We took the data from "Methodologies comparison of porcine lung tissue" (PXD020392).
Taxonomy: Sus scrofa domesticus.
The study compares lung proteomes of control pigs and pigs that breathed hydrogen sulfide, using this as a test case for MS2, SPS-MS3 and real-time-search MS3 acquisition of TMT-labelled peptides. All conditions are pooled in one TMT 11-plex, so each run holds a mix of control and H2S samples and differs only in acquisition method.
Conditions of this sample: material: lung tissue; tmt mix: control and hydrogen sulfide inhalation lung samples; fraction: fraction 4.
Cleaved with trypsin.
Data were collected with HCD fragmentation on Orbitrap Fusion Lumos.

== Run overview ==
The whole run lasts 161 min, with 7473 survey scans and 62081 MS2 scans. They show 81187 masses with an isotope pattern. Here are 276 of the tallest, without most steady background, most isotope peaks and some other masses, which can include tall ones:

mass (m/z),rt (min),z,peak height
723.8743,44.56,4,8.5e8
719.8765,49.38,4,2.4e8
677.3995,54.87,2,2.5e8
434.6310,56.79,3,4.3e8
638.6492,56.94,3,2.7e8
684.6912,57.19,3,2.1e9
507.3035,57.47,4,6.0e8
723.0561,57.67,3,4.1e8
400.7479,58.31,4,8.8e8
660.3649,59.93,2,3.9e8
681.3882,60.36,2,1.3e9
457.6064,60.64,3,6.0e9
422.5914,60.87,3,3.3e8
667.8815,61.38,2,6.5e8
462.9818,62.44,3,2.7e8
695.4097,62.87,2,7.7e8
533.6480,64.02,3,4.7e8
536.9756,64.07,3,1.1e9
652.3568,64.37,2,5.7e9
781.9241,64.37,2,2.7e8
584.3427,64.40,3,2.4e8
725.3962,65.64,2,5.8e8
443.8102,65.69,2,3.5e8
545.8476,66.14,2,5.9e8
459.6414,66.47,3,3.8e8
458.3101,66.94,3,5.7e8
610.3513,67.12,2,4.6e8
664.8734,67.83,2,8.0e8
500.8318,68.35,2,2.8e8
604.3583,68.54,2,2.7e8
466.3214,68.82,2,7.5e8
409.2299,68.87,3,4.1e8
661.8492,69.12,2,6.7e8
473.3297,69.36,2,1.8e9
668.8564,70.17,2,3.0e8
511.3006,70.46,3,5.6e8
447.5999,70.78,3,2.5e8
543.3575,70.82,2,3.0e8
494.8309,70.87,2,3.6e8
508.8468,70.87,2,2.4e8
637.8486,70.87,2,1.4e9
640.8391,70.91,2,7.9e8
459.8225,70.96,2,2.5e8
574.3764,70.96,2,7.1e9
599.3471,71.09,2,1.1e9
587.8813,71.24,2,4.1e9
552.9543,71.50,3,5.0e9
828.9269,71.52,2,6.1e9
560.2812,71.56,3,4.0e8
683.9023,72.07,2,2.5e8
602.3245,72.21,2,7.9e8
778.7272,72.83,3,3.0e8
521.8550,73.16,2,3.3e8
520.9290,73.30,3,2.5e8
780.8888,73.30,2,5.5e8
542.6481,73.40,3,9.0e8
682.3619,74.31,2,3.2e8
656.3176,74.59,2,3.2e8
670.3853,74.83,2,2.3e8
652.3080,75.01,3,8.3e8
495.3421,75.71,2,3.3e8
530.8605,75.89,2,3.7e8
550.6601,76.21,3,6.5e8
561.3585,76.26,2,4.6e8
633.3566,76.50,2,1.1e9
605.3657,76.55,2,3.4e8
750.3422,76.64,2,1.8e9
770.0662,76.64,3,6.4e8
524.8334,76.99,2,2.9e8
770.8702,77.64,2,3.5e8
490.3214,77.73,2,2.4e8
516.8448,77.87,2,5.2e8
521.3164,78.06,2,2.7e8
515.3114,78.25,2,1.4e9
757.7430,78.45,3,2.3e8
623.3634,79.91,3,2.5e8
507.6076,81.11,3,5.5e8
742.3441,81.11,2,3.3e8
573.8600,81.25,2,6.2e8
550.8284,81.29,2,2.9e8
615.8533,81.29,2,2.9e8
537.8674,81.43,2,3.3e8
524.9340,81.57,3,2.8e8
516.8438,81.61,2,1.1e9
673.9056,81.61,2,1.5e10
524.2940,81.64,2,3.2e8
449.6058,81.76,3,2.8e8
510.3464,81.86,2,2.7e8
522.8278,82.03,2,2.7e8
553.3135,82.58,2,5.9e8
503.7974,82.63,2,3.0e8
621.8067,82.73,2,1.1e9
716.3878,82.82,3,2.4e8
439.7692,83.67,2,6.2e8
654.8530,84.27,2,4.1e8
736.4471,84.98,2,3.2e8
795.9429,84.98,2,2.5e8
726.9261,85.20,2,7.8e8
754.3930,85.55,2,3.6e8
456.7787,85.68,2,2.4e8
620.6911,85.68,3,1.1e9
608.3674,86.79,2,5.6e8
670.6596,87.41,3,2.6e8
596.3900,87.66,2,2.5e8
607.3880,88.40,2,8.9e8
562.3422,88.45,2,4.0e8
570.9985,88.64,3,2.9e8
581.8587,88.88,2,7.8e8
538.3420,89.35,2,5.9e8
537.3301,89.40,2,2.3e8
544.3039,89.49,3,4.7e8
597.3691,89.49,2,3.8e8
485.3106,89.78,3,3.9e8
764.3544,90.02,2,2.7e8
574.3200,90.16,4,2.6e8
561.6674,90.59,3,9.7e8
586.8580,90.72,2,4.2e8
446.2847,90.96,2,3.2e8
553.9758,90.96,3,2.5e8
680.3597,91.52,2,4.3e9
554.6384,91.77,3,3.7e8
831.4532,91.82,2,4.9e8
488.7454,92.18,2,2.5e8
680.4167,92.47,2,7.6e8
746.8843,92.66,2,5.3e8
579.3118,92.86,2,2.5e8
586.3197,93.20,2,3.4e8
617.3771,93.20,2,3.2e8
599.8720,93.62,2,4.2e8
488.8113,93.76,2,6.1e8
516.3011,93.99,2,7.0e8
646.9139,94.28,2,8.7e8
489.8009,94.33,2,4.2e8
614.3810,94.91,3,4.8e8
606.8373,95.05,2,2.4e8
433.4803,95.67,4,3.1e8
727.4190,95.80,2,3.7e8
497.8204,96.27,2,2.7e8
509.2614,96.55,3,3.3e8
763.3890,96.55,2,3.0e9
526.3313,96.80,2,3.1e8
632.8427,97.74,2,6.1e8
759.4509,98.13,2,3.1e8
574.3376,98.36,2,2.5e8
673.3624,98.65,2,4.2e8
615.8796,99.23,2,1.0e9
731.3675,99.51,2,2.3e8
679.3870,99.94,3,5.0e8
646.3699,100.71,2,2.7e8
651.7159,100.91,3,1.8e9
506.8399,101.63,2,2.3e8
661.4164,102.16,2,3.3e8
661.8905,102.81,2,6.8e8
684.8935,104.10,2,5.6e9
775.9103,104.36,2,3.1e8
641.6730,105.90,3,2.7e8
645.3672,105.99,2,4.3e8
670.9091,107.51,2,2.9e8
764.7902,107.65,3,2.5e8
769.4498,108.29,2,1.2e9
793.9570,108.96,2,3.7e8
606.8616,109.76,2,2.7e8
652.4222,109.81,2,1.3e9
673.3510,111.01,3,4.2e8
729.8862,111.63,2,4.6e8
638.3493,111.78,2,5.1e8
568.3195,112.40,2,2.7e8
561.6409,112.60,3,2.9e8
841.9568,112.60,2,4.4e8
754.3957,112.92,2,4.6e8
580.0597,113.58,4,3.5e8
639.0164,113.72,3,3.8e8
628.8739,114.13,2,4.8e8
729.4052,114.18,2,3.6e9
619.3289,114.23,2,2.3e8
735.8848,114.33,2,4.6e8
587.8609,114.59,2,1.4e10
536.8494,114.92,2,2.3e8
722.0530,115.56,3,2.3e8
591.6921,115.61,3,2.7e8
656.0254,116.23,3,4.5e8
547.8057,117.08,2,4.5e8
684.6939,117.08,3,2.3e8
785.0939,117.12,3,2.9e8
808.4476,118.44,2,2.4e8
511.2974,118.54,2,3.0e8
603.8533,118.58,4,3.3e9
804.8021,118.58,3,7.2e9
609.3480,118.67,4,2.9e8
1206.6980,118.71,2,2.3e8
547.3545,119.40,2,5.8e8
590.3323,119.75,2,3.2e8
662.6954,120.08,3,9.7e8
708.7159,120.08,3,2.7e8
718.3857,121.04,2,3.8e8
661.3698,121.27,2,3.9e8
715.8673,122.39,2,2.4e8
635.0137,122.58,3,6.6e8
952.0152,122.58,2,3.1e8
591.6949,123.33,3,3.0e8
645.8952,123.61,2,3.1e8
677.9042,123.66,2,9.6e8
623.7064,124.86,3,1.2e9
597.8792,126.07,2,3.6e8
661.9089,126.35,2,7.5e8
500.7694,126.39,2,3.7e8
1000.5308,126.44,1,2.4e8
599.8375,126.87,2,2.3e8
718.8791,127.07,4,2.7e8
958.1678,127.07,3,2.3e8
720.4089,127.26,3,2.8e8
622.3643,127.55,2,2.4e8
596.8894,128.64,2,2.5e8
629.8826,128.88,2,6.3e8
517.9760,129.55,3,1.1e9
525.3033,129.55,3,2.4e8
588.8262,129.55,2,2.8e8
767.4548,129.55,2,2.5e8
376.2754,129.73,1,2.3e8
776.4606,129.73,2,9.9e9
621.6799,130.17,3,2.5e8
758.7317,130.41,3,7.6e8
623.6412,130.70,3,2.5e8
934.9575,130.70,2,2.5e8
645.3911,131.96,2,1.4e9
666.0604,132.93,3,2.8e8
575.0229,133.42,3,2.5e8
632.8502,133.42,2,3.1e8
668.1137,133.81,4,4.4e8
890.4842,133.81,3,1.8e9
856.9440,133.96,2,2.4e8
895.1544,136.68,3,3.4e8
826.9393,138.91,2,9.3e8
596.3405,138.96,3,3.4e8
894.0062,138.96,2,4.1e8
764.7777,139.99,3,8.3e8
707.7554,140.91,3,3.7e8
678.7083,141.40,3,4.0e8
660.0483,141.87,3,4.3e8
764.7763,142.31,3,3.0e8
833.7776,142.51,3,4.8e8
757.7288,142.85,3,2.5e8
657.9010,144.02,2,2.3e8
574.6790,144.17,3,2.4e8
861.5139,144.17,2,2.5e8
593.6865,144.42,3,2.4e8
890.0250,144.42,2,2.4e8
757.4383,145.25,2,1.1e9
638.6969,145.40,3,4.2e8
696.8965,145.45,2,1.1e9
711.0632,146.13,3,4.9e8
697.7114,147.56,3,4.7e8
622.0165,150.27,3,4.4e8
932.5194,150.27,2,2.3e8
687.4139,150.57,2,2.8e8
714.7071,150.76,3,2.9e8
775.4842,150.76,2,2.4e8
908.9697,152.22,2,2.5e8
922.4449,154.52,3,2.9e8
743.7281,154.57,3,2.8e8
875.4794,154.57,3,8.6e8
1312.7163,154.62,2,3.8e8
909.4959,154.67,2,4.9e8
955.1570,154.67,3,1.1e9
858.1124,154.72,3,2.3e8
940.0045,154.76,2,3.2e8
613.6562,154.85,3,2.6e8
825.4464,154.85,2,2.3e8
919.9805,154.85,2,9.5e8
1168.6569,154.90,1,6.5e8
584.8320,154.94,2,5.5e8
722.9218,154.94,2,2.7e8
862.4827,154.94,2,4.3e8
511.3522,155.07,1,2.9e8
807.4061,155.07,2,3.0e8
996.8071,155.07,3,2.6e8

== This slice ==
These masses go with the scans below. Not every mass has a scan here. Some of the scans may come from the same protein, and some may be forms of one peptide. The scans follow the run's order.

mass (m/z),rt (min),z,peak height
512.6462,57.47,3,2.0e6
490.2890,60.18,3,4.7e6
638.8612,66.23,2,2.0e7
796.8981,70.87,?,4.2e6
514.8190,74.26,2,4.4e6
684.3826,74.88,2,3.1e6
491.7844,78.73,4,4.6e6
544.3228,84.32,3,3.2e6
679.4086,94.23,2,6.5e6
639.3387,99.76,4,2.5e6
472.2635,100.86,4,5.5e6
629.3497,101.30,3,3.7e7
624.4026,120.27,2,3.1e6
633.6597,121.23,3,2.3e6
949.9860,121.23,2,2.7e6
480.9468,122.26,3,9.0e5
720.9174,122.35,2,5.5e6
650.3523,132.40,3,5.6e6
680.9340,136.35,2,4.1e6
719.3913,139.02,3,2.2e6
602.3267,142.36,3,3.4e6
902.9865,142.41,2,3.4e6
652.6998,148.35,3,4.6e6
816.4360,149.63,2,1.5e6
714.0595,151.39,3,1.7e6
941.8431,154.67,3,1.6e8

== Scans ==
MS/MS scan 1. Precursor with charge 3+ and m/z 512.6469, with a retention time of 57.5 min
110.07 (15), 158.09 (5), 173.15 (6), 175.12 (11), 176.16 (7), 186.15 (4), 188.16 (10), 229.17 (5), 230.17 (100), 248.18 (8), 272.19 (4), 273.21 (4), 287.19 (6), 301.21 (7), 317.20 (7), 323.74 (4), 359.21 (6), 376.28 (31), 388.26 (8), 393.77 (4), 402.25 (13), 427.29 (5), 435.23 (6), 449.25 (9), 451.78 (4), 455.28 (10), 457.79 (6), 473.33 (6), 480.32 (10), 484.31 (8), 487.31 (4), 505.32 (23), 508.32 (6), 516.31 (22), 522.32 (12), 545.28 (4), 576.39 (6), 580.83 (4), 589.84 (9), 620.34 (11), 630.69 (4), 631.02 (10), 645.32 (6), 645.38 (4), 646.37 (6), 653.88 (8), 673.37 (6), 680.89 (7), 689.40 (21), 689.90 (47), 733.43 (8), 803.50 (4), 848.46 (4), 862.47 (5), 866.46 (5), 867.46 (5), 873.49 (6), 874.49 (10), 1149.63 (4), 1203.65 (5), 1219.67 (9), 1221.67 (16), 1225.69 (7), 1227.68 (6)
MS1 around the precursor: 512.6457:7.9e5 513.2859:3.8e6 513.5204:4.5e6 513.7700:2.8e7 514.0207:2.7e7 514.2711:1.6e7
Peptide call: [+229.1629]-SK[+229.1629]ELDEK[+229.1629] 50%; else [+229.1629]-SK[+229.1629]EIDEK[+229.1629] 50%
What each peak is for the first candidate: tag ion 230.17, b1 317.20, y1 376.28, b3^2 402.25, y2-H2O 487.31, y2 505.32, b5^2 516.31, b6^2 580.83, y3 620.34, y4 733.43, b3 803.50, y5 862.47

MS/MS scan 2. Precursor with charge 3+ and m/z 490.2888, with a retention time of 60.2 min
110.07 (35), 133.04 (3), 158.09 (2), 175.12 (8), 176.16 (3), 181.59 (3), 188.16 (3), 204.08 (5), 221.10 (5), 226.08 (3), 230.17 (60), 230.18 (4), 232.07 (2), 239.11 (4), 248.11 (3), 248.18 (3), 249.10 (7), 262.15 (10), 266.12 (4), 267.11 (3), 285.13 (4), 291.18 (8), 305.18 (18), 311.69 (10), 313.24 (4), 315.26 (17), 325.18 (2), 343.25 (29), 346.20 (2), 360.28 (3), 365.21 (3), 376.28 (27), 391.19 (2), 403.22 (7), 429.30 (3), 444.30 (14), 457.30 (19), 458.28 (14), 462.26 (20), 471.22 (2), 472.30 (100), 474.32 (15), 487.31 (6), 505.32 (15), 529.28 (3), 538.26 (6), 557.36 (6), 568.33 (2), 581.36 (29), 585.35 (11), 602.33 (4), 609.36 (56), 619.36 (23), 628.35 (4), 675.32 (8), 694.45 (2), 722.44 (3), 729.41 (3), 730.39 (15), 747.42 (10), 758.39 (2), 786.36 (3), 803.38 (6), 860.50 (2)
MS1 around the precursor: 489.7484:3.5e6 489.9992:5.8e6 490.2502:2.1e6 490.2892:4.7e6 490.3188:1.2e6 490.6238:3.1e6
Peptide call: [+229.1629]-IEHIQNEK[+229.1629] 99%
What each peak is: immonium H 110.07, tag ion 230.17, EH-CO internal 239.11, EH-H2O internal 249.10, EH internal 267.11, b3^2 305.18, a1 315.26, b1 343.25, y4-H2O^2 365.21, y1 376.28, a2 444.30, b2 472.30, y2-H2O 487.31, y2 505.32, a3 581.36, y3-NH3 602.33, b3 609.36, y3 619.36, a4 694.45, b4 722.44, y4-H2O 729.41, y4-NH3 730.39, y4 747.42, y5 860.50
Apparently also in the isolation window: [+229.1629]-LNQVC[+57.0215]ATHQHFESR [z=4] - y1 175.12, y2 262.15, y3 391.19, b2 457.30, y4 538.26, b3 585.35, y5 675.32, y6 803.38

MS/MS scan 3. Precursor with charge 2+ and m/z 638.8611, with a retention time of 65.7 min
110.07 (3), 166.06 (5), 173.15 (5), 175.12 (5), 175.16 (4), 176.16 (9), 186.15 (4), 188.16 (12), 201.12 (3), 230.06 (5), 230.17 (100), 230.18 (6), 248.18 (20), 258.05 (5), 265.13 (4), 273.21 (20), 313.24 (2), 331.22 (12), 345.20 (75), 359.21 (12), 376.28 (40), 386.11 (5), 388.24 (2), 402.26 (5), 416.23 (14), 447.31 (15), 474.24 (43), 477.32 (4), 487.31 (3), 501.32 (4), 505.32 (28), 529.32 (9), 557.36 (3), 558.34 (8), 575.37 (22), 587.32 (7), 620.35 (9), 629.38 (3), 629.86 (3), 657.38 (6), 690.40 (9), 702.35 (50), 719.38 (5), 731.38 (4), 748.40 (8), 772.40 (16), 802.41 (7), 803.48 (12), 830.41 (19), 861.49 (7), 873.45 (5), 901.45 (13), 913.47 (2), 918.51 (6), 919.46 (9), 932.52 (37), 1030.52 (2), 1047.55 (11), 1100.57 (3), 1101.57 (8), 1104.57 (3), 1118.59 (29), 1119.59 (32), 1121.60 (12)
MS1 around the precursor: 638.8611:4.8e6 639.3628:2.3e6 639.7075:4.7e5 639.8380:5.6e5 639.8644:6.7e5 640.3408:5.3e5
Peptide call: [+229.1629]-EDLDQAK[+229.1629] 99%
What each peak is: tag ion 230.17, a1 331.22, b1 359.21, y1 376.28, y2 447.31, b2 474.24, y3-H2O 557.36, y3-NH3 558.34, y3 575.37, b3 587.32, prec-H2O^2 629.86, y4 690.40, b4 702.35, a5 802.41, y5 803.48, b5 830.41, a6 873.45, b6 901.45, y6 918.51

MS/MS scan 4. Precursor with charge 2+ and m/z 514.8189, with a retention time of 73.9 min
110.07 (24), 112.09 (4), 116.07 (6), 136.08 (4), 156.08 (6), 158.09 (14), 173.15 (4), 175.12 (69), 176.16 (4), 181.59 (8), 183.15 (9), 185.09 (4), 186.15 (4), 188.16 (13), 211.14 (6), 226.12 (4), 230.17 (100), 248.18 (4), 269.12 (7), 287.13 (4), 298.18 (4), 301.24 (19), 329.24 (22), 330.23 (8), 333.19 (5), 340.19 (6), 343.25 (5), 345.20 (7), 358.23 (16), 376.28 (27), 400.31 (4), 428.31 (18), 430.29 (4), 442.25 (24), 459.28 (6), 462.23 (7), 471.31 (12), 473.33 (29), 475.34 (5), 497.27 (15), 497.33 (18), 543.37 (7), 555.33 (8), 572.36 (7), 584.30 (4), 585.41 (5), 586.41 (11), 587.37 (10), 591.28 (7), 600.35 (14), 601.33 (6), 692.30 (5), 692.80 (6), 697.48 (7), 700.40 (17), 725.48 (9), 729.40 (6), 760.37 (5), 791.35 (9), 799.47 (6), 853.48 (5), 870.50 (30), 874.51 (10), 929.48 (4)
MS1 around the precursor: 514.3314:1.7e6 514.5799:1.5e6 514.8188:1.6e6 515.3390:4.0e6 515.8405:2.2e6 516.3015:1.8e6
Peptide call: [+229.1629]-VVSPLER 30%
What each peak is: immonium R-NH3 112.09, y1-NH3 158.09, y1 175.12, tag ion 230.17, y2-NH3 287.13, SPL internal 298.18, a1 301.24, b1 329.24, PLE internal 340.19, a2 400.31, b2 428.31, y4-NH3 497.27, b3-H2O 497.33, y5-NH3 584.30, y5 601.33, a5 697.48, y6 700.40, b5 725.48

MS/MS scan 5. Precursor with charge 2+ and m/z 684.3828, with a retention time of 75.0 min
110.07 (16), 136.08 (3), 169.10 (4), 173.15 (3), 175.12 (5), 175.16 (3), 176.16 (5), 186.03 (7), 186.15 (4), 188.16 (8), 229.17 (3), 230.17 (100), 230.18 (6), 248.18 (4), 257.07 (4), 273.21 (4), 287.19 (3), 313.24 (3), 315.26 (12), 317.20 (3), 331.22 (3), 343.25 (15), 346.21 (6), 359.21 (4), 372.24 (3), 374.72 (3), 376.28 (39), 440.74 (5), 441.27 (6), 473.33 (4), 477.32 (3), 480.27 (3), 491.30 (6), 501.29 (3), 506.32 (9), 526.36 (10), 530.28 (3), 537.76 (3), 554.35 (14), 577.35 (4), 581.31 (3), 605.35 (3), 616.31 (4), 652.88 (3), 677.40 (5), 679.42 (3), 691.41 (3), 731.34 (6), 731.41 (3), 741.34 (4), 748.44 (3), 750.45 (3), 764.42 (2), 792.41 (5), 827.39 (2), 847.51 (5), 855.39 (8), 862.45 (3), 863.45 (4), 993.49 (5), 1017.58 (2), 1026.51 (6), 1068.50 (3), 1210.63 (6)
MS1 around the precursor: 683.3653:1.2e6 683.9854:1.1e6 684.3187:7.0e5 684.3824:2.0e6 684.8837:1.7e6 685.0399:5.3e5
Peptide call: [+229.1629]-LYAGENDK[+229.1629] 99%
What each peak is: immonium Y 136.08, tag ion 230.17, a1 315.26, b1 343.25, y1 376.28, y2 491.30, b2 506.32, b3 577.35, y3 605.35, y6 862.45
Apparently also in the isolation window: [+229.1629]-GPGLHGC[+57.0215]QPGSVSVDK[+229.1629] [z=3] - b3 441.27, b4 554.35, y4 677.40, b5 691.41, y8 1017.58

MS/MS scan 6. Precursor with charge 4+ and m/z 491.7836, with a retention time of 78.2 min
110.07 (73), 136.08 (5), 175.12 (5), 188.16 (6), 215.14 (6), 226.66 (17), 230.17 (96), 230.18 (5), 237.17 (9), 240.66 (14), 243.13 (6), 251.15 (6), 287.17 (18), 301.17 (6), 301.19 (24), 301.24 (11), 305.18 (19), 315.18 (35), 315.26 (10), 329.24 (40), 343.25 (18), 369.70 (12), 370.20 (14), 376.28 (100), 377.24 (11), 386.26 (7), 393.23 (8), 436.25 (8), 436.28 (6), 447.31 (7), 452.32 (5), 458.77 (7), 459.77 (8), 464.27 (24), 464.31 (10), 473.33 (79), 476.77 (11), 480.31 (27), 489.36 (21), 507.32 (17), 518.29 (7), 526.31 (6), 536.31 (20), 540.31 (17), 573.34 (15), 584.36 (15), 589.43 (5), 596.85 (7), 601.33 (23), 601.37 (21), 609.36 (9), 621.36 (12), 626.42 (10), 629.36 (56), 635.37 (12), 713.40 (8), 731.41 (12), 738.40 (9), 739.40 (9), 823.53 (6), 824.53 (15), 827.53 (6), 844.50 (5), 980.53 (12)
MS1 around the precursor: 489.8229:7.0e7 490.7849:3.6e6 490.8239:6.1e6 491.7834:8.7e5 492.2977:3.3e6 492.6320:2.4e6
Peptide call: [+229.1629]-ARPEPAEVLHVC[+57.0215]K[+229.1629] 60%
What each peak is: immonium H 110.07, tag ion 230.17, y1 376.28, y2-H2O 518.29, y2 536.31, b8^2 540.31, b9^2 596.85, y3 635.37, b7 980.53

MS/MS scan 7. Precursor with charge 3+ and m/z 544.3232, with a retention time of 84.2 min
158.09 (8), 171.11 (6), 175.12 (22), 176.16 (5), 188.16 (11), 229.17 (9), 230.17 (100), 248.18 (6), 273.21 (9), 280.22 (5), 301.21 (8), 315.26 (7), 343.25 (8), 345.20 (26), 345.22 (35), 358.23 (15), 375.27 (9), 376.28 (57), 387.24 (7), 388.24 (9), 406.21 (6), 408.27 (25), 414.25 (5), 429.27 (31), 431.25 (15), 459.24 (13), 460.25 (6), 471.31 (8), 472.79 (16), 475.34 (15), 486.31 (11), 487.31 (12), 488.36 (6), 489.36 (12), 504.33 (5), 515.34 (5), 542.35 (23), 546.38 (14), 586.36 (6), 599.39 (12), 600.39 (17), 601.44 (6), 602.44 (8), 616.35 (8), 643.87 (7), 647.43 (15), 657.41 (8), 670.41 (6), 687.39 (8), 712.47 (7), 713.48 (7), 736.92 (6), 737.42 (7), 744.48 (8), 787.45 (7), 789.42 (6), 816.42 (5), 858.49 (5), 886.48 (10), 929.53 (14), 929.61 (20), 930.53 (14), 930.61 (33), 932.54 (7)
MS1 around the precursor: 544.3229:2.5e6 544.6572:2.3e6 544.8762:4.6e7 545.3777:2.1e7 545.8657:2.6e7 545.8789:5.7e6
Peptide call: [+229.1629]-QALQTDPTAVK[+229.1629] isolated at M+1 85%
What each peak is: tag ion 230.17, b1 358.23, y1 376.28, b2 429.27, y2 475.34, b3 542.35, y3 546.38, y4 647.43, b4 670.41, y5 744.48, b6 886.48

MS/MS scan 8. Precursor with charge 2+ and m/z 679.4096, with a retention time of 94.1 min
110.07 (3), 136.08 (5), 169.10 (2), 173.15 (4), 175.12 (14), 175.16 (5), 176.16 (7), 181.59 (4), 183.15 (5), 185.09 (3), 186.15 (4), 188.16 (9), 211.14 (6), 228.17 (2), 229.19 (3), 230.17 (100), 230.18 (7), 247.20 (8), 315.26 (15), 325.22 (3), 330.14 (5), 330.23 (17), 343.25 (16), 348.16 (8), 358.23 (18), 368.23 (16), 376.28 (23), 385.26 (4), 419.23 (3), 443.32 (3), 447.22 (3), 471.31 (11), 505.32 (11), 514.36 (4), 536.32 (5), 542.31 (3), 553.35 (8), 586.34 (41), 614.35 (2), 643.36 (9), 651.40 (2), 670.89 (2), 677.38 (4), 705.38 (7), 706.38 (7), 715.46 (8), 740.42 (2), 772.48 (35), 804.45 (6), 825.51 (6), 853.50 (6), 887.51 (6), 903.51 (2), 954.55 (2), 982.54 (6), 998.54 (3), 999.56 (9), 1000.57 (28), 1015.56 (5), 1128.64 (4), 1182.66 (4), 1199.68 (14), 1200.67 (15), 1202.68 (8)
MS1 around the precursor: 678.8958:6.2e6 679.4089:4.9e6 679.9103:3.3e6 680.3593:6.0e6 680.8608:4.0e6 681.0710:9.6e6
Peptide call: [+229.1629]-LQDGPLEK[+229.1629] 99%
What each peak is: tag ion 230.17, a1 315.26, b1 343.25, y4^2 358.23, y1 376.28, a2 443.32, b2 471.31, y2 505.32, b3 586.34, b4 643.36, prec-NH3^2 670.89, y4 715.46, b5 740.42, y5 772.48, a6 825.51, b6 853.50, y6 887.51, a7 954.55, b7 982.54, y7-NH3 998.54, y7 1015.56
Apparently also in the isolation window: [+229.1629]-QPSYVPAPLR [z=2] - y1 175.12, y3 385.26, b3 542.31, y5 553.35, b4 705.38, b5 804.45, y9 999.56

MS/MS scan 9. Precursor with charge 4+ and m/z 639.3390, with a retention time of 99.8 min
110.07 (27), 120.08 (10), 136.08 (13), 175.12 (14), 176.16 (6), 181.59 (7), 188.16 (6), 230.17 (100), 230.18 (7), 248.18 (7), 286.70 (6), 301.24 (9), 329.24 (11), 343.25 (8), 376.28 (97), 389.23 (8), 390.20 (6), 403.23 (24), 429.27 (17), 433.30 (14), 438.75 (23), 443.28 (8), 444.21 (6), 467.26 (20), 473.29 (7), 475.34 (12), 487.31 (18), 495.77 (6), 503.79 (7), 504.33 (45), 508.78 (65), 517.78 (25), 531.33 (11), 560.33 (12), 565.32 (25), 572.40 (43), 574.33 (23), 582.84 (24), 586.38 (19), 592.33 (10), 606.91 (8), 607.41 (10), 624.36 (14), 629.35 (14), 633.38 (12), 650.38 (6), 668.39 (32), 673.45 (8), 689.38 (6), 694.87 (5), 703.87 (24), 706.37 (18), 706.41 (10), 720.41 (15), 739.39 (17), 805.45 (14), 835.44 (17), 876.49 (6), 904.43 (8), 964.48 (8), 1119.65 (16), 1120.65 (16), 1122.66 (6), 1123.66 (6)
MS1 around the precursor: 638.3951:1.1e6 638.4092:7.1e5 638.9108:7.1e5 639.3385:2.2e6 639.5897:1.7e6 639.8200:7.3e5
Peptide call: [+229.1629]-TLSHHAGTLQMALEDSEQK[+229.1629] 99%
What each peak is: immonium H 110.07, tag ion 230.17, y1 376.28, b5^2 403.23, b6^2 438.75, b7^2 467.26, y2-NH3 487.31, y2 504.33, b8-H2O^2 508.78, b8^2 517.78, b3 531.33, b9-H2O^2 565.32, b9^2 574.33, b10-H2O^2 629.35, y3 633.38, b4-H2O 650.38, b4 668.39, b11-H2O^2 694.87, b11^2 703.87, y4 720.41, b12^2 739.39, b5 805.45, y5 835.44, b6 876.49, y6 964.48

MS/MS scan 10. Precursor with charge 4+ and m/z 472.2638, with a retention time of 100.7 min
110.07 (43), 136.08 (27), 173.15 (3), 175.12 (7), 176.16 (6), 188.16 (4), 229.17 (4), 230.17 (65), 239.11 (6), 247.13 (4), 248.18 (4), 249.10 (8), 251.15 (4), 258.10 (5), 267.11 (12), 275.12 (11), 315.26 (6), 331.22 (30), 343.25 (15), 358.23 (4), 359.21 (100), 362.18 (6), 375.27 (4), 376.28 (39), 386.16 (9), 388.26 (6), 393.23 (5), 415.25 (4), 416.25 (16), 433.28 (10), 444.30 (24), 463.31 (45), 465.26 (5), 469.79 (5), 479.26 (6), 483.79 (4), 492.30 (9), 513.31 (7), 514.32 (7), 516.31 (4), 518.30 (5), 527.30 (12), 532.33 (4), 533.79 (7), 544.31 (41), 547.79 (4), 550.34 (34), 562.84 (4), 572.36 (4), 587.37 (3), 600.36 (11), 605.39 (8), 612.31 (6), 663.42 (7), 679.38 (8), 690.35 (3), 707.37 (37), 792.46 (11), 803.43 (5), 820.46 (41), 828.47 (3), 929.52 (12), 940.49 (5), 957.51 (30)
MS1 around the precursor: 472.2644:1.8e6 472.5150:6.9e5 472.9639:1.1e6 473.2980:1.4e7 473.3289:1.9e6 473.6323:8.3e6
Peptide call: [+229.1629]-WQYLHHELSSK[+229.1629] 99%
What each peak is: immonium H 110.07, immonium Y 136.08, tag ion 230.17, HE-CO internal 239.11, HH-CO internal 247.13, HE-H2O internal 249.10, LH internal 251.15, HE internal 267.11, HH internal 275.12, y1 376.28, a1 388.26, b1 416.25, y2 463.31, y6^2 465.26, b5^2 479.26, a2 516.31, y3-H2O 532.33, y7^2 533.79, b2 544.31, b6^2 547.79, y3 550.34, b7^2 612.31, y4 663.42, a3 679.38, b3-NH3 690.35, b3 707.37, y5 792.46, b4-NH3 803.43, b4 820.46, y6 929.52, b5-NH3 940.49, b5 957.51

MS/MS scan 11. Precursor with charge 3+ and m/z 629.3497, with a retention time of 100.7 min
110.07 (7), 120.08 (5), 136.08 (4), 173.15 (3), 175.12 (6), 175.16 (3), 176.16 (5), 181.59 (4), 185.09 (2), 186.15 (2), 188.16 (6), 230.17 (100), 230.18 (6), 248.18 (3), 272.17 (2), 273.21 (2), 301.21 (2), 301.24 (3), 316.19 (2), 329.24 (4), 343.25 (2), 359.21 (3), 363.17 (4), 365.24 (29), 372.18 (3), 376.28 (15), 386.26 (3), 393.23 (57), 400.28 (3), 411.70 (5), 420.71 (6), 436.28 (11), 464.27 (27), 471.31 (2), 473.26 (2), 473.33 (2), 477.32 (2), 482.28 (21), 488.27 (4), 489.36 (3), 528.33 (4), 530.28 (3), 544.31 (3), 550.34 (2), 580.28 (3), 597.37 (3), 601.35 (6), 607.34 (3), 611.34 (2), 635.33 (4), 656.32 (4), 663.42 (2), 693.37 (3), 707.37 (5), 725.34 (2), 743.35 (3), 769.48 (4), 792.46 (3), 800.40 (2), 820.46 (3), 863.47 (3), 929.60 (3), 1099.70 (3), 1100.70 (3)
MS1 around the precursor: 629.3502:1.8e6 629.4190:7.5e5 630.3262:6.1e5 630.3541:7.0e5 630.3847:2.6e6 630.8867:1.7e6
Same neutral mass as scan 10, at another charge and at about the same time. The peaks in common include scan 10's b2, b3, b4, y1, y3, y4 and y5.
Peptide call: [+229.1629]-WQYLHHELSSK[+229.1629] 90%
What each peak is: immonium H 110.07, immonium Y 136.08, tag ion 230.17, y1 376.28, b2 544.31, y3 550.34, y4 663.42, b3 707.37, y5 792.46, b4 820.46

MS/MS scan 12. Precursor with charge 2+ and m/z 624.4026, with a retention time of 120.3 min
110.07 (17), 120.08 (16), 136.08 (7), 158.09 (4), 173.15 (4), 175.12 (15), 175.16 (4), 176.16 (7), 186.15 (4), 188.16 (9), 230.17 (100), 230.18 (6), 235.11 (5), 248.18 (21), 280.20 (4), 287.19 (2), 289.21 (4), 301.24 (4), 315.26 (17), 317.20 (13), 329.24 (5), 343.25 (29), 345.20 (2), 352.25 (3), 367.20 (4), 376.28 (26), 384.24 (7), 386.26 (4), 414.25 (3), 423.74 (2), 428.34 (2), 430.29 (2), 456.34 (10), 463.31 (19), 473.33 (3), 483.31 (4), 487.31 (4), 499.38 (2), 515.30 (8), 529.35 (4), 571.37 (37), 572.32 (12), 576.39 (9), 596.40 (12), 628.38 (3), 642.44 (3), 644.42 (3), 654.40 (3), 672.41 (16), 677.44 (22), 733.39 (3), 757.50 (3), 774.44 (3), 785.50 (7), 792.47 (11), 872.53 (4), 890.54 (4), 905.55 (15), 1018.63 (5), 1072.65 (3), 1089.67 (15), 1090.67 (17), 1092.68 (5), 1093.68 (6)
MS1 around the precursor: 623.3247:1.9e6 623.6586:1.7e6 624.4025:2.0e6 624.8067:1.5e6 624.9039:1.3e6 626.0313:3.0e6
Peptide call: [+229.1629]-LLDTLSK[+229.1629] 55%; else [+229.1629]-ILDTLSK[+229.1629] 45%
What each peak is for the first candidate: tag ion 230.17, a1 315.26, b1 343.25, y1 376.28, a2 428.34, b2 456.34, y2 463.31, b3 571.37, y3 576.39, a4 644.42, b4-H2O 654.40, b4 672.41, y4 677.44, a5 757.50, b5 785.50, y5 792.47, b6 872.53, y6 905.55

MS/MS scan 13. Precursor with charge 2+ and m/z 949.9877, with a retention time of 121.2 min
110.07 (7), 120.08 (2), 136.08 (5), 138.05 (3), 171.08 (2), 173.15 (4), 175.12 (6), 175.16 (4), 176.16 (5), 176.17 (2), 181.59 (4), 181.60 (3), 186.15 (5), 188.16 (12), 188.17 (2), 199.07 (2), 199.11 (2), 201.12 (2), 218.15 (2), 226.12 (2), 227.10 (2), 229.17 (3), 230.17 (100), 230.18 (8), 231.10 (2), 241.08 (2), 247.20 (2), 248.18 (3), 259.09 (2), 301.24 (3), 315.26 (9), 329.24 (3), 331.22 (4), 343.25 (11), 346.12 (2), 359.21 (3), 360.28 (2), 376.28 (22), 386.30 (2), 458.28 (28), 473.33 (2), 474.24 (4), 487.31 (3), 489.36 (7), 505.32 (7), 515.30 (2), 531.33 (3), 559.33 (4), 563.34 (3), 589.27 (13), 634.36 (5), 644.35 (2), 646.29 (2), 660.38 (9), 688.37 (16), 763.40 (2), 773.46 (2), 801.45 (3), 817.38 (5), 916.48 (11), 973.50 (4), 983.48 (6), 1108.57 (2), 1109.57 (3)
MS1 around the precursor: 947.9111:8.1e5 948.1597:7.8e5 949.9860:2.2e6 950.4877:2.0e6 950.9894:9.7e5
Peptide call: [+229.1629]-LDTELDGYEEEK[+229.1629] 99%
What each peak is: immonium Y 136.08, tag ion 230.17, a1 315.26, b1 343.25, DTE internal 346.12, y1 376.28, b2 458.28, y2-H2O 487.31, y2 505.32, a3 531.33, b3 559.33, y3 634.36, a4 660.38, b4 688.37, y4 763.40, a5 773.46, b5 801.45, b6 916.48, b7 973.50, y6 983.48

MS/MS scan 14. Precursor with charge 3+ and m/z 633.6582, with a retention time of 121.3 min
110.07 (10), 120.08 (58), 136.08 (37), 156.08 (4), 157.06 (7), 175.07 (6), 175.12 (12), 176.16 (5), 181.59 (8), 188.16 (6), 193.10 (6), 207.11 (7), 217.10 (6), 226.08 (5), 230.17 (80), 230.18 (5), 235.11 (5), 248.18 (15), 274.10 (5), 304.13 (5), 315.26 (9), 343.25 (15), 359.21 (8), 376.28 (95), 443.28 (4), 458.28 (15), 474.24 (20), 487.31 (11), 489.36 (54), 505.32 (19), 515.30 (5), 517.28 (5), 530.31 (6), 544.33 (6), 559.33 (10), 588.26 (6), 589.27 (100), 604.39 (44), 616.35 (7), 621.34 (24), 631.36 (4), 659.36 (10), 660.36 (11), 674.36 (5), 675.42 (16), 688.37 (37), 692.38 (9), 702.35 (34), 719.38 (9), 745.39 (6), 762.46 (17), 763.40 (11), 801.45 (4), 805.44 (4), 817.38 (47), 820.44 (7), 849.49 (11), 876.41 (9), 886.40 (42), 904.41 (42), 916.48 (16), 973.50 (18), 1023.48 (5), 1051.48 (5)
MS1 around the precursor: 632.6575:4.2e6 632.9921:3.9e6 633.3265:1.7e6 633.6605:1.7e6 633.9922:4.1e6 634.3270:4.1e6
Same neutral mass as scan 13, in a different charge state and at about the same time. The peaks in common include that scan's b3, b4, b5, b6, b7, y1, y2 and y4.
Peptide call: [+229.1629]-LDTELDGYEEEK[+229.1629] 99%
What each peak is: immonium Y 136.08, tag ion 230.17, a1 315.26, b1 343.25, y1 376.28, b2 458.28, y2-H2O 487.31, y2 505.32, b3 559.33, y3-H2O 616.35, b4 688.37, y4-H2O 745.39, y4 763.40, b5 801.45, b6 916.48, b7 973.50

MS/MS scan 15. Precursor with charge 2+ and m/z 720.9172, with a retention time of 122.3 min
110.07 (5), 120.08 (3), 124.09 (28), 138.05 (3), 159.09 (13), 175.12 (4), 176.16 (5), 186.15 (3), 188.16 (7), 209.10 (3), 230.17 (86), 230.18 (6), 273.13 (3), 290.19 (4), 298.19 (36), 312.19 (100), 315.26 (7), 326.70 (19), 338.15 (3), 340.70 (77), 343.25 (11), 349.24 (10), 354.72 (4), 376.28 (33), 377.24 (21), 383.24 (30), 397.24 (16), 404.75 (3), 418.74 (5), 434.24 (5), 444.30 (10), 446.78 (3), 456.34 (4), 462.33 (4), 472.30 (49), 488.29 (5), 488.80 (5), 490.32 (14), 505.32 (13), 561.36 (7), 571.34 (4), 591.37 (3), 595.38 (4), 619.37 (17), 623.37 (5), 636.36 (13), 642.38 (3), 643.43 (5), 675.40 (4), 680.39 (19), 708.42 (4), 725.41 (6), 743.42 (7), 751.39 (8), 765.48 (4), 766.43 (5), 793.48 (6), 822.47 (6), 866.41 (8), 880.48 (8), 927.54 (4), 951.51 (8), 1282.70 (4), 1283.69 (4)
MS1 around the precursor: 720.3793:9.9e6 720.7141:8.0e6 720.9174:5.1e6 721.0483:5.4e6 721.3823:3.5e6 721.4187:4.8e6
Peptide call: [+229.1629]-FIEFNANK[+229.1629] 99%
What each peak is: immonium F 120.08, tag ion 230.17, a1 349.24, y1 376.28, b1 377.24, a2 462.33, b2 490.32, y3 561.36, a3 591.37, b3 619.37, y4 675.40, b4 766.43, y5 822.47, b5 880.48, b6 951.51

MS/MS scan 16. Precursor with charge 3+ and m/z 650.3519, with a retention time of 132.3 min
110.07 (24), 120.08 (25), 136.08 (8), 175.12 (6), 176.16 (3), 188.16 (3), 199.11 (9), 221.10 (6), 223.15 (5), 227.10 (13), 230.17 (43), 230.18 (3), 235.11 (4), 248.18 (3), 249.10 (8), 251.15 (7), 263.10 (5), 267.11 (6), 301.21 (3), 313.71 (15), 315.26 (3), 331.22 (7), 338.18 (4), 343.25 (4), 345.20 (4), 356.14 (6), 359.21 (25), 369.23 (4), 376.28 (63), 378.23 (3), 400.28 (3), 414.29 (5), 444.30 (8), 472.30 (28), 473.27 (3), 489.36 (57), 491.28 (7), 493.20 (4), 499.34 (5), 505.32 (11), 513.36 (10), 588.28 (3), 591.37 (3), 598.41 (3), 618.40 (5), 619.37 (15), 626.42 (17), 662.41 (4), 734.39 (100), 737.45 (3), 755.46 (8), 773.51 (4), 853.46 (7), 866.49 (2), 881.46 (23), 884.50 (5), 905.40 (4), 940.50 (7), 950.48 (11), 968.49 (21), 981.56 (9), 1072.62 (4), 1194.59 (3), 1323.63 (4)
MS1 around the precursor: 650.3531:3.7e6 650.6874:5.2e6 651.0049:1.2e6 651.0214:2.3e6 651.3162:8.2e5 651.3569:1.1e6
Peptide call: [+229.1629]-EIFDFSPEEHLK[+229.1629] 99%
What each peak is: immonium H 110.07, immonium F 120.08, PE-CO internal 199.11, HL-CO internal 223.15, PE internal 227.10, tag ion 230.17, FS internal 235.11, EH-H2O internal 249.10, HL internal 251.15, FD internal 263.10, EH internal 267.11, y3^2 313.71, a1 331.22, PEE internal 356.14, b1 359.21, y4-H2O^2 369.23, y1 376.28, y4^2 378.23, a2 444.30, b2 472.30, y2 489.36, y6^2 491.28, PEEH internal 493.20, a3 591.37, b3 619.37, y3 626.42, b4 734.39, y4-H2O 737.45, y4 755.46, a5 853.46, y5-H2O 866.49, b5 881.46, y5 884.50, a6 940.50, b6-H2O 950.48, b6 968.49, y6 981.56, b8 1194.59, b9 1323.63

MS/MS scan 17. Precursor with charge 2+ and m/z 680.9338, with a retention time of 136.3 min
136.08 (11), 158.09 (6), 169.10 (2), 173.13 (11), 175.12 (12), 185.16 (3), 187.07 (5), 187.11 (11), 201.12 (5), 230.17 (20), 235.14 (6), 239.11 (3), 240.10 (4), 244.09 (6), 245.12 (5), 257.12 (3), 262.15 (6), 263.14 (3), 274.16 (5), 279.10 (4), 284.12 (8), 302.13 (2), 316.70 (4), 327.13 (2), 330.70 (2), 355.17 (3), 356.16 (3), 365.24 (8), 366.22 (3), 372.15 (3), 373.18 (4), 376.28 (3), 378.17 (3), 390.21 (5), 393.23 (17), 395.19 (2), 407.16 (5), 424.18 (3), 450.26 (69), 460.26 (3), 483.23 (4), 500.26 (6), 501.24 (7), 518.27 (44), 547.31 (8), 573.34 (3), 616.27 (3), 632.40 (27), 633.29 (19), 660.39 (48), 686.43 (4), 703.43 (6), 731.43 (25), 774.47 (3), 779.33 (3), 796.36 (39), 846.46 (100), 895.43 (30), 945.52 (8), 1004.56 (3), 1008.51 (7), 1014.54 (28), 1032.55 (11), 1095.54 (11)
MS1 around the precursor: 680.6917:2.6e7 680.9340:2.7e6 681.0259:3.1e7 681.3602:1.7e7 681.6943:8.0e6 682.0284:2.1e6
Peptide call: [+229.1629]-ETILWIK[+229.1629] 60%; else [+229.1629]-TRVAGGGK[+229.1629]R isolated at M+1 10%
What each peak is for the first candidate: tag ion 230.17, y1 376.28, b2 460.26, b3 573.34, b4 686.43
Apparently also in the isolation window: [+229.1629]-YGPIADVSIVYDQQSR [z=3] - y1 175.12, y2 262.15, y3 390.21, b2 450.26, y4 518.27, b3 547.31, y5 633.29, b4 660.39, b5 731.43, y6 796.36, b6 846.46, y7 895.43, b7 945.52, y8 1008.51, b8 1032.55, y9 1095.54

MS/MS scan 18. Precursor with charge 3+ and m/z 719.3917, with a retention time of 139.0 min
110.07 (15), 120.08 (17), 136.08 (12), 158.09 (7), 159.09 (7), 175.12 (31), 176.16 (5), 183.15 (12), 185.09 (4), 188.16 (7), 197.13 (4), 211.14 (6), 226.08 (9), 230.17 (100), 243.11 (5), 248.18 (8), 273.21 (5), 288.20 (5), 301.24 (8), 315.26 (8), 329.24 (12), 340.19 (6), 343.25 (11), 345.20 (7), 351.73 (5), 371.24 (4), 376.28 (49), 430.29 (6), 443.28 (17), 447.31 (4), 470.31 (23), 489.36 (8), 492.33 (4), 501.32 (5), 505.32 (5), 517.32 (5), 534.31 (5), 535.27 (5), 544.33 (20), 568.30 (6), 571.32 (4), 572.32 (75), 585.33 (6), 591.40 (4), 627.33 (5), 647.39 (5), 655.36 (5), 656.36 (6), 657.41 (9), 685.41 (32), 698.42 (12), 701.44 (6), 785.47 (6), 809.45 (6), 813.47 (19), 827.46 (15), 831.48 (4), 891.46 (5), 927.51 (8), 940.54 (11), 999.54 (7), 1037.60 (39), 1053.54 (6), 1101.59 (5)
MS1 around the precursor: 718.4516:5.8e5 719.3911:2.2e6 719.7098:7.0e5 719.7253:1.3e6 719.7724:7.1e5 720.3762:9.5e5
Peptide call: [+229.1629]-VNELQNQPLELDVM[+15.9949]LR 99%
What each peak is: y1-NH3 158.09, y1 175.12, tag ion 230.17, y2 288.20, a1 301.24, b1 329.24, PLE internal 340.19, y3-CH4SO 371.24, b2 443.28, y4-CH4SO 470.31, y4 534.31, a3 544.33, PLELD internal 568.30, b3 572.32, y5-CH4SO 585.33, a4 657.41, b4 685.41, y6-CH4SO 698.42, a5 785.47, b5 813.47, y7-CH4SO 827.46, y7 891.46, b6 927.51, y8-CH4SO 940.54, y9-CH4SO 1037.60, y9 1101.59

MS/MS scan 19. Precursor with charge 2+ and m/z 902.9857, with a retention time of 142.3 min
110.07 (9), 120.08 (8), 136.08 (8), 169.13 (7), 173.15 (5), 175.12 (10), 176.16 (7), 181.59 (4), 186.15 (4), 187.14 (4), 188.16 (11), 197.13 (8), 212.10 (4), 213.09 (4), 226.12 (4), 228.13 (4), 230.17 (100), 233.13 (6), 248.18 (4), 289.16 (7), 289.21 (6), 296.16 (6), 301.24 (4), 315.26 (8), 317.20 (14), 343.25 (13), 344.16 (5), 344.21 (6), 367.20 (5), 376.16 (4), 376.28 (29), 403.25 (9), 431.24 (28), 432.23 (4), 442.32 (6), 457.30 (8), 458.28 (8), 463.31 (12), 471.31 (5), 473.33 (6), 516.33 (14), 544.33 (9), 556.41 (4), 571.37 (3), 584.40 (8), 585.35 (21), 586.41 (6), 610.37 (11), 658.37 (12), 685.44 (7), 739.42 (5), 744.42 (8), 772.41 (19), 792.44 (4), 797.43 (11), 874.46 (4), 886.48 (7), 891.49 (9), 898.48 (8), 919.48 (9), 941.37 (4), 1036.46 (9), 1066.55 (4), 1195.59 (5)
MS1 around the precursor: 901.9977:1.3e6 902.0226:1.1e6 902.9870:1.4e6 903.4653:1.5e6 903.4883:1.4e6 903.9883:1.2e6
Peptide call: [+229.1629]-SNINNFFEFSK[+229.1629] 99%
What each peak is: immonium F 120.08, tag ion 230.17, a1 289.21, b1 317.20, NNF internal 376.16, y1 376.28, a2 403.25, b2 431.24, y2 463.31, a3 516.33, b3 544.33, y3 610.37, b4 658.37, y4 739.42, a5 744.42, b5 772.41, y5 886.48, a6 891.49, b6 919.48, b7 1066.55, b8 1195.59

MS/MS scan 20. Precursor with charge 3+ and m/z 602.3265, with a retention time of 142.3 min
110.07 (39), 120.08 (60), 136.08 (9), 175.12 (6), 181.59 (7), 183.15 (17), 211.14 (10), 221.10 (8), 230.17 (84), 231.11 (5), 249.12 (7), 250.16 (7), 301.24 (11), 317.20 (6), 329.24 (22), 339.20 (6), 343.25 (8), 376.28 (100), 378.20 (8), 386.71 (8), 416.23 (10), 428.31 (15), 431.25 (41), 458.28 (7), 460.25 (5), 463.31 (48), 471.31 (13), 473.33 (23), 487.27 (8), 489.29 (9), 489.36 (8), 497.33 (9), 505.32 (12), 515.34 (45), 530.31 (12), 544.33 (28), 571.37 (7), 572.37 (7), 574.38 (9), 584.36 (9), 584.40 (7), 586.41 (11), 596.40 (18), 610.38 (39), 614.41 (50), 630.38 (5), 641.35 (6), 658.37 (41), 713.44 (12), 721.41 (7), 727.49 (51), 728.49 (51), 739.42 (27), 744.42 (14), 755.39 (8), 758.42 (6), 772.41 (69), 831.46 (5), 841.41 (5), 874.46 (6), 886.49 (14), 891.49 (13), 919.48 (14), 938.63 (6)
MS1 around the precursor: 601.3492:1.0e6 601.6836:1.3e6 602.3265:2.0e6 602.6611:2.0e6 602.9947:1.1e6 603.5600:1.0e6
The same neutral mass as scan 19, in a different charge state and at about the same time. The peaks in common include scan 19's b4, b5, b6, y1, y2, y3, y4 and y5.
Peptide call: [+229.1629]-SNINNFFEFSK[+229.1629] 99%
What each peak is: immonium F 120.08, tag ion 230.17, b1 317.20, y1 376.28, b2 431.25, y2 463.31, b3 544.33, y3 610.38, a4 630.38, b4-NH3 641.35, b4 658.37, y4-H2O 721.41, y4 739.42, a5 744.42, b5-NH3 755.39, b5 772.41, y5 886.49, a6 891.49, b6 919.48

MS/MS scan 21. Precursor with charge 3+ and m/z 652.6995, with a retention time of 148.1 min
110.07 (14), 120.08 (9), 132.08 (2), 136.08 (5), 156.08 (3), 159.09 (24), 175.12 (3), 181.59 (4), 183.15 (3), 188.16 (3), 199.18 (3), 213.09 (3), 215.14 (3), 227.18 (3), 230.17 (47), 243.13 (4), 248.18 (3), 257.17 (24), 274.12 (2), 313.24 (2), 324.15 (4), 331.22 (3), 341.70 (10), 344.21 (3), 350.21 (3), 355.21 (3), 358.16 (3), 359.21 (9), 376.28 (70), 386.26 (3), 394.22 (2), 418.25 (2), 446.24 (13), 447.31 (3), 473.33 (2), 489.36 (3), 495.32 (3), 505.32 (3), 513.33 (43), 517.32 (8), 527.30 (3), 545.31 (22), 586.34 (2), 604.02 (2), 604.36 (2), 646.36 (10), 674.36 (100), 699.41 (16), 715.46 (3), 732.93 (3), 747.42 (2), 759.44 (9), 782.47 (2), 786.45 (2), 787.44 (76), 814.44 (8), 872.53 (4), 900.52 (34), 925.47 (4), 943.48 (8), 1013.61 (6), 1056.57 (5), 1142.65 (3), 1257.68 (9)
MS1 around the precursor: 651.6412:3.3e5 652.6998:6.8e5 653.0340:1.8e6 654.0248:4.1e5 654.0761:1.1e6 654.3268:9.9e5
Peptide call: [+229.1629]-ESVELLLEDWHK[+229.1629] 99%
What each peak is: immonium H 110.07, immonium W 159.09, LL-CO internal 199.18, EL-CO internal 215.14, LL internal 227.18, tag ion 230.17, EL internal 243.13, y2^2 257.17, WH internal 324.15, a1 331.22, y3-NH3^2 341.70, y3^2 350.21, LED internal 358.16, b1 359.21, y1 376.28, a2 418.25, b2 446.24, y2-H2O 495.32, y2 513.33, a3 517.32, b3-H2O 527.30, b3 545.31, a4 646.36, b4 674.36, y3 699.41, a5 759.44, b5 787.44, y4 814.44, a6 872.53, b6 900.52, y5-H2O 925.47, y5 943.48, b7 1013.61, y6 1056.57, b8 1142.65, b9 1257.68

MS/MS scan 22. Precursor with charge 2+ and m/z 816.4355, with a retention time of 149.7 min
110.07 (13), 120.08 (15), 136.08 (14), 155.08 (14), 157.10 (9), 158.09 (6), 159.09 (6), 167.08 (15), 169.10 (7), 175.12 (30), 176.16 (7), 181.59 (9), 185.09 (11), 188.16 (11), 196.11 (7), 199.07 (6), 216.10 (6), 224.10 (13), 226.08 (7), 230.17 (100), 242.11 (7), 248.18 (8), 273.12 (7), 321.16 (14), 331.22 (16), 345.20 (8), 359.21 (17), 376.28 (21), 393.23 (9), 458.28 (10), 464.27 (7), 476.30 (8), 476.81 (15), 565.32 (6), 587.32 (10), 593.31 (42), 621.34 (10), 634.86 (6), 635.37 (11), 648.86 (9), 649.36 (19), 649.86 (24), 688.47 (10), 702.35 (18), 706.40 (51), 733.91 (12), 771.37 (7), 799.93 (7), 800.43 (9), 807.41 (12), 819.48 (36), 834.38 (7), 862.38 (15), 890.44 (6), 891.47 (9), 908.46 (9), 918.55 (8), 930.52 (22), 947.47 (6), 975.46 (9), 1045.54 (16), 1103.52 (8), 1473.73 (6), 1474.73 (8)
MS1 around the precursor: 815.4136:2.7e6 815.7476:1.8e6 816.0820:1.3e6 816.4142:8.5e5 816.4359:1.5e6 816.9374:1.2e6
Peptide call: [+229.1629]-ELDDC[+57.0215]LQQLLR 99%
What each peak is: y1-NH3 158.09, y1 175.12, tag ion 230.17, a1 331.22, b1 359.21, b3 587.32, b4 702.35, a5 834.38, b5 862.38, y7 930.52, a6 947.47, b6 975.46, y8 1045.54, b7 1103.52

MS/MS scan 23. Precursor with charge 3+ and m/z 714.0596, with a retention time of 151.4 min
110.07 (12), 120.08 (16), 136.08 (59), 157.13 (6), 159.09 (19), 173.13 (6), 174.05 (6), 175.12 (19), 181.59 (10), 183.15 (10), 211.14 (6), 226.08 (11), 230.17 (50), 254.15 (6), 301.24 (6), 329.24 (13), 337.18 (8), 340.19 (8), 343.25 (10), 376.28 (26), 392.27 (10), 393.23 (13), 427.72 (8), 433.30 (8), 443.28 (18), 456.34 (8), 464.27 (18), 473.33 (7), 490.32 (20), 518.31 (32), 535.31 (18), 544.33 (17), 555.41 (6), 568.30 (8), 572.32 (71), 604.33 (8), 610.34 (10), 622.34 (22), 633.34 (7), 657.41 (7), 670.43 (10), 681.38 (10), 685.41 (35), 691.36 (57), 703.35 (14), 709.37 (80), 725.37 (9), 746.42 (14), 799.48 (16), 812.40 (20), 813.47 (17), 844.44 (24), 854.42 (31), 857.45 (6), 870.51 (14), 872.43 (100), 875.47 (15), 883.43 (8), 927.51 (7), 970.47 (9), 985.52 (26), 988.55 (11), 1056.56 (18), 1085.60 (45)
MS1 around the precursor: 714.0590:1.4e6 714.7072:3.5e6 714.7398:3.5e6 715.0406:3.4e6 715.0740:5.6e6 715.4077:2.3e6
Compared with scan 18, the neutral mass is about 16.00 Da lighter. Recurring here: that scan's b1, b2, b3, b4, b5, b6 and y1. Moved by the same mass: that scan's y4 to 518.31, y7 to 875.47, y9 to 1085.60.
Peptide call: [+229.1629]-VNELQNQPLELDVMLR 99%
What each peak is: y1 175.12, tag ion 230.17, a1 301.24, b1 329.24, PLE internal 340.19, b2 443.28, y4 518.31, a3 544.33, PLELD internal 568.30, b3 572.32, y5 633.34, a4 657.41, b4 685.41, y6 746.42, b5 813.47, y7-H2O 857.45, y7 875.47, b6 927.51, y8 988.55, y9 1085.60

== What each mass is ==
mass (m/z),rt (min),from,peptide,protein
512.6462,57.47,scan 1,[+229.1629]-SK[+229.1629]ELDEK[+229.1629] (I or L uncertain),SYNE2
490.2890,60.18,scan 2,[+229.1629]-IEHIQNEK[+229.1629],SYNE2
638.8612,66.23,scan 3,[+229.1629]-EDLDQAK[+229.1629],SYNE2
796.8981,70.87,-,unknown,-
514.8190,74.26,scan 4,[+229.1629]-VVSPLER (only a guess),"SYNE2, if the peptide is right"
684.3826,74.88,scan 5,[+229.1629]-LYAGENDK[+229.1629],SYNE2
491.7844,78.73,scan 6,[+229.1629]-ARPEPAEVLHVC[+57.0215]K[+229.1629] (uncertain),"SYNE2, if the peptide is right"
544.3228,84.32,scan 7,[+229.1629]-QALQTDPTAVK[+229.1629] isolated at M+1,MYO9B
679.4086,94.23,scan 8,[+229.1629]-LQDGPLEK[+229.1629],SYNE2
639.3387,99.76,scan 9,[+229.1629]-TLSHHAGTLQMALEDSEQK[+229.1629],SYNE2
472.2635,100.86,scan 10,[+229.1629]-WQYLHHELSSK[+229.1629],SYNE2
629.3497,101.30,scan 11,[+229.1629]-WQYLHHELSSK[+229.1629],SYNE2
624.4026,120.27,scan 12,[+229.1629]-LLDTLSK[+229.1629] (I or L uncertain),SYNE2
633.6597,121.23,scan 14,[+229.1629]-LDTELDGYEEEK[+229.1629],SYNE2
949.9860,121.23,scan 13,[+229.1629]-LDTELDGYEEEK[+229.1629],SYNE2
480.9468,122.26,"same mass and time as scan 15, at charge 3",[+229.1629]-FIEFNANK[+229.1629],SYNE2
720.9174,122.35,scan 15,[+229.1629]-FIEFNANK[+229.1629],SYNE2
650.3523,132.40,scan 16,[+229.1629]-EIFDFSPEEHLK[+229.1629],SYNE2
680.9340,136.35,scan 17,[+229.1629]-ETILWIK[+229.1629] (uncertain),"SYNE2, if the peptide is right"
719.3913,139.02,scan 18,[+229.1629]-VNELQNQPLELDVM[+15.9949]LR,SYNE2
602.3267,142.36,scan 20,[+229.1629]-SNINNFFEFSK[+229.1629],SYNE2
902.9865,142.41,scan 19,[+229.1629]-SNINNFFEFSK[+229.1629],SYNE2
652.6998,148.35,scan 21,[+229.1629]-ESVELLLEDWHK[+229.1629],SYNE2
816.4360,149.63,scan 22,[+229.1629]-ELDDC[+57.0215]LQQLLR,SYNE2
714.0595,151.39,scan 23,[+229.1629]-VNELQNQPLELDVMLR,SYNE2
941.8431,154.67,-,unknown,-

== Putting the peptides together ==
- Scans 1, 2, 3, 5, 8, 9, 10, 11, 12, 13, 14, 15, 16, 18, 19, 20, 21, 22 and 23: 15 peptides of Nesprin-2 (SYNE2, A0A8D1RU35). These scans cover residues 513-524, 1408-1414, 1479-1490, 1758-1764, 1943-1953, 2307-2314, 2436-2451, 3125-3132, 3182-3189, 3819-3837, 3917-3928, 4399-4406, 4449-4459 and 4982-4997 of its 6940 residues. Scans 4, 6 and 17 may belong here too.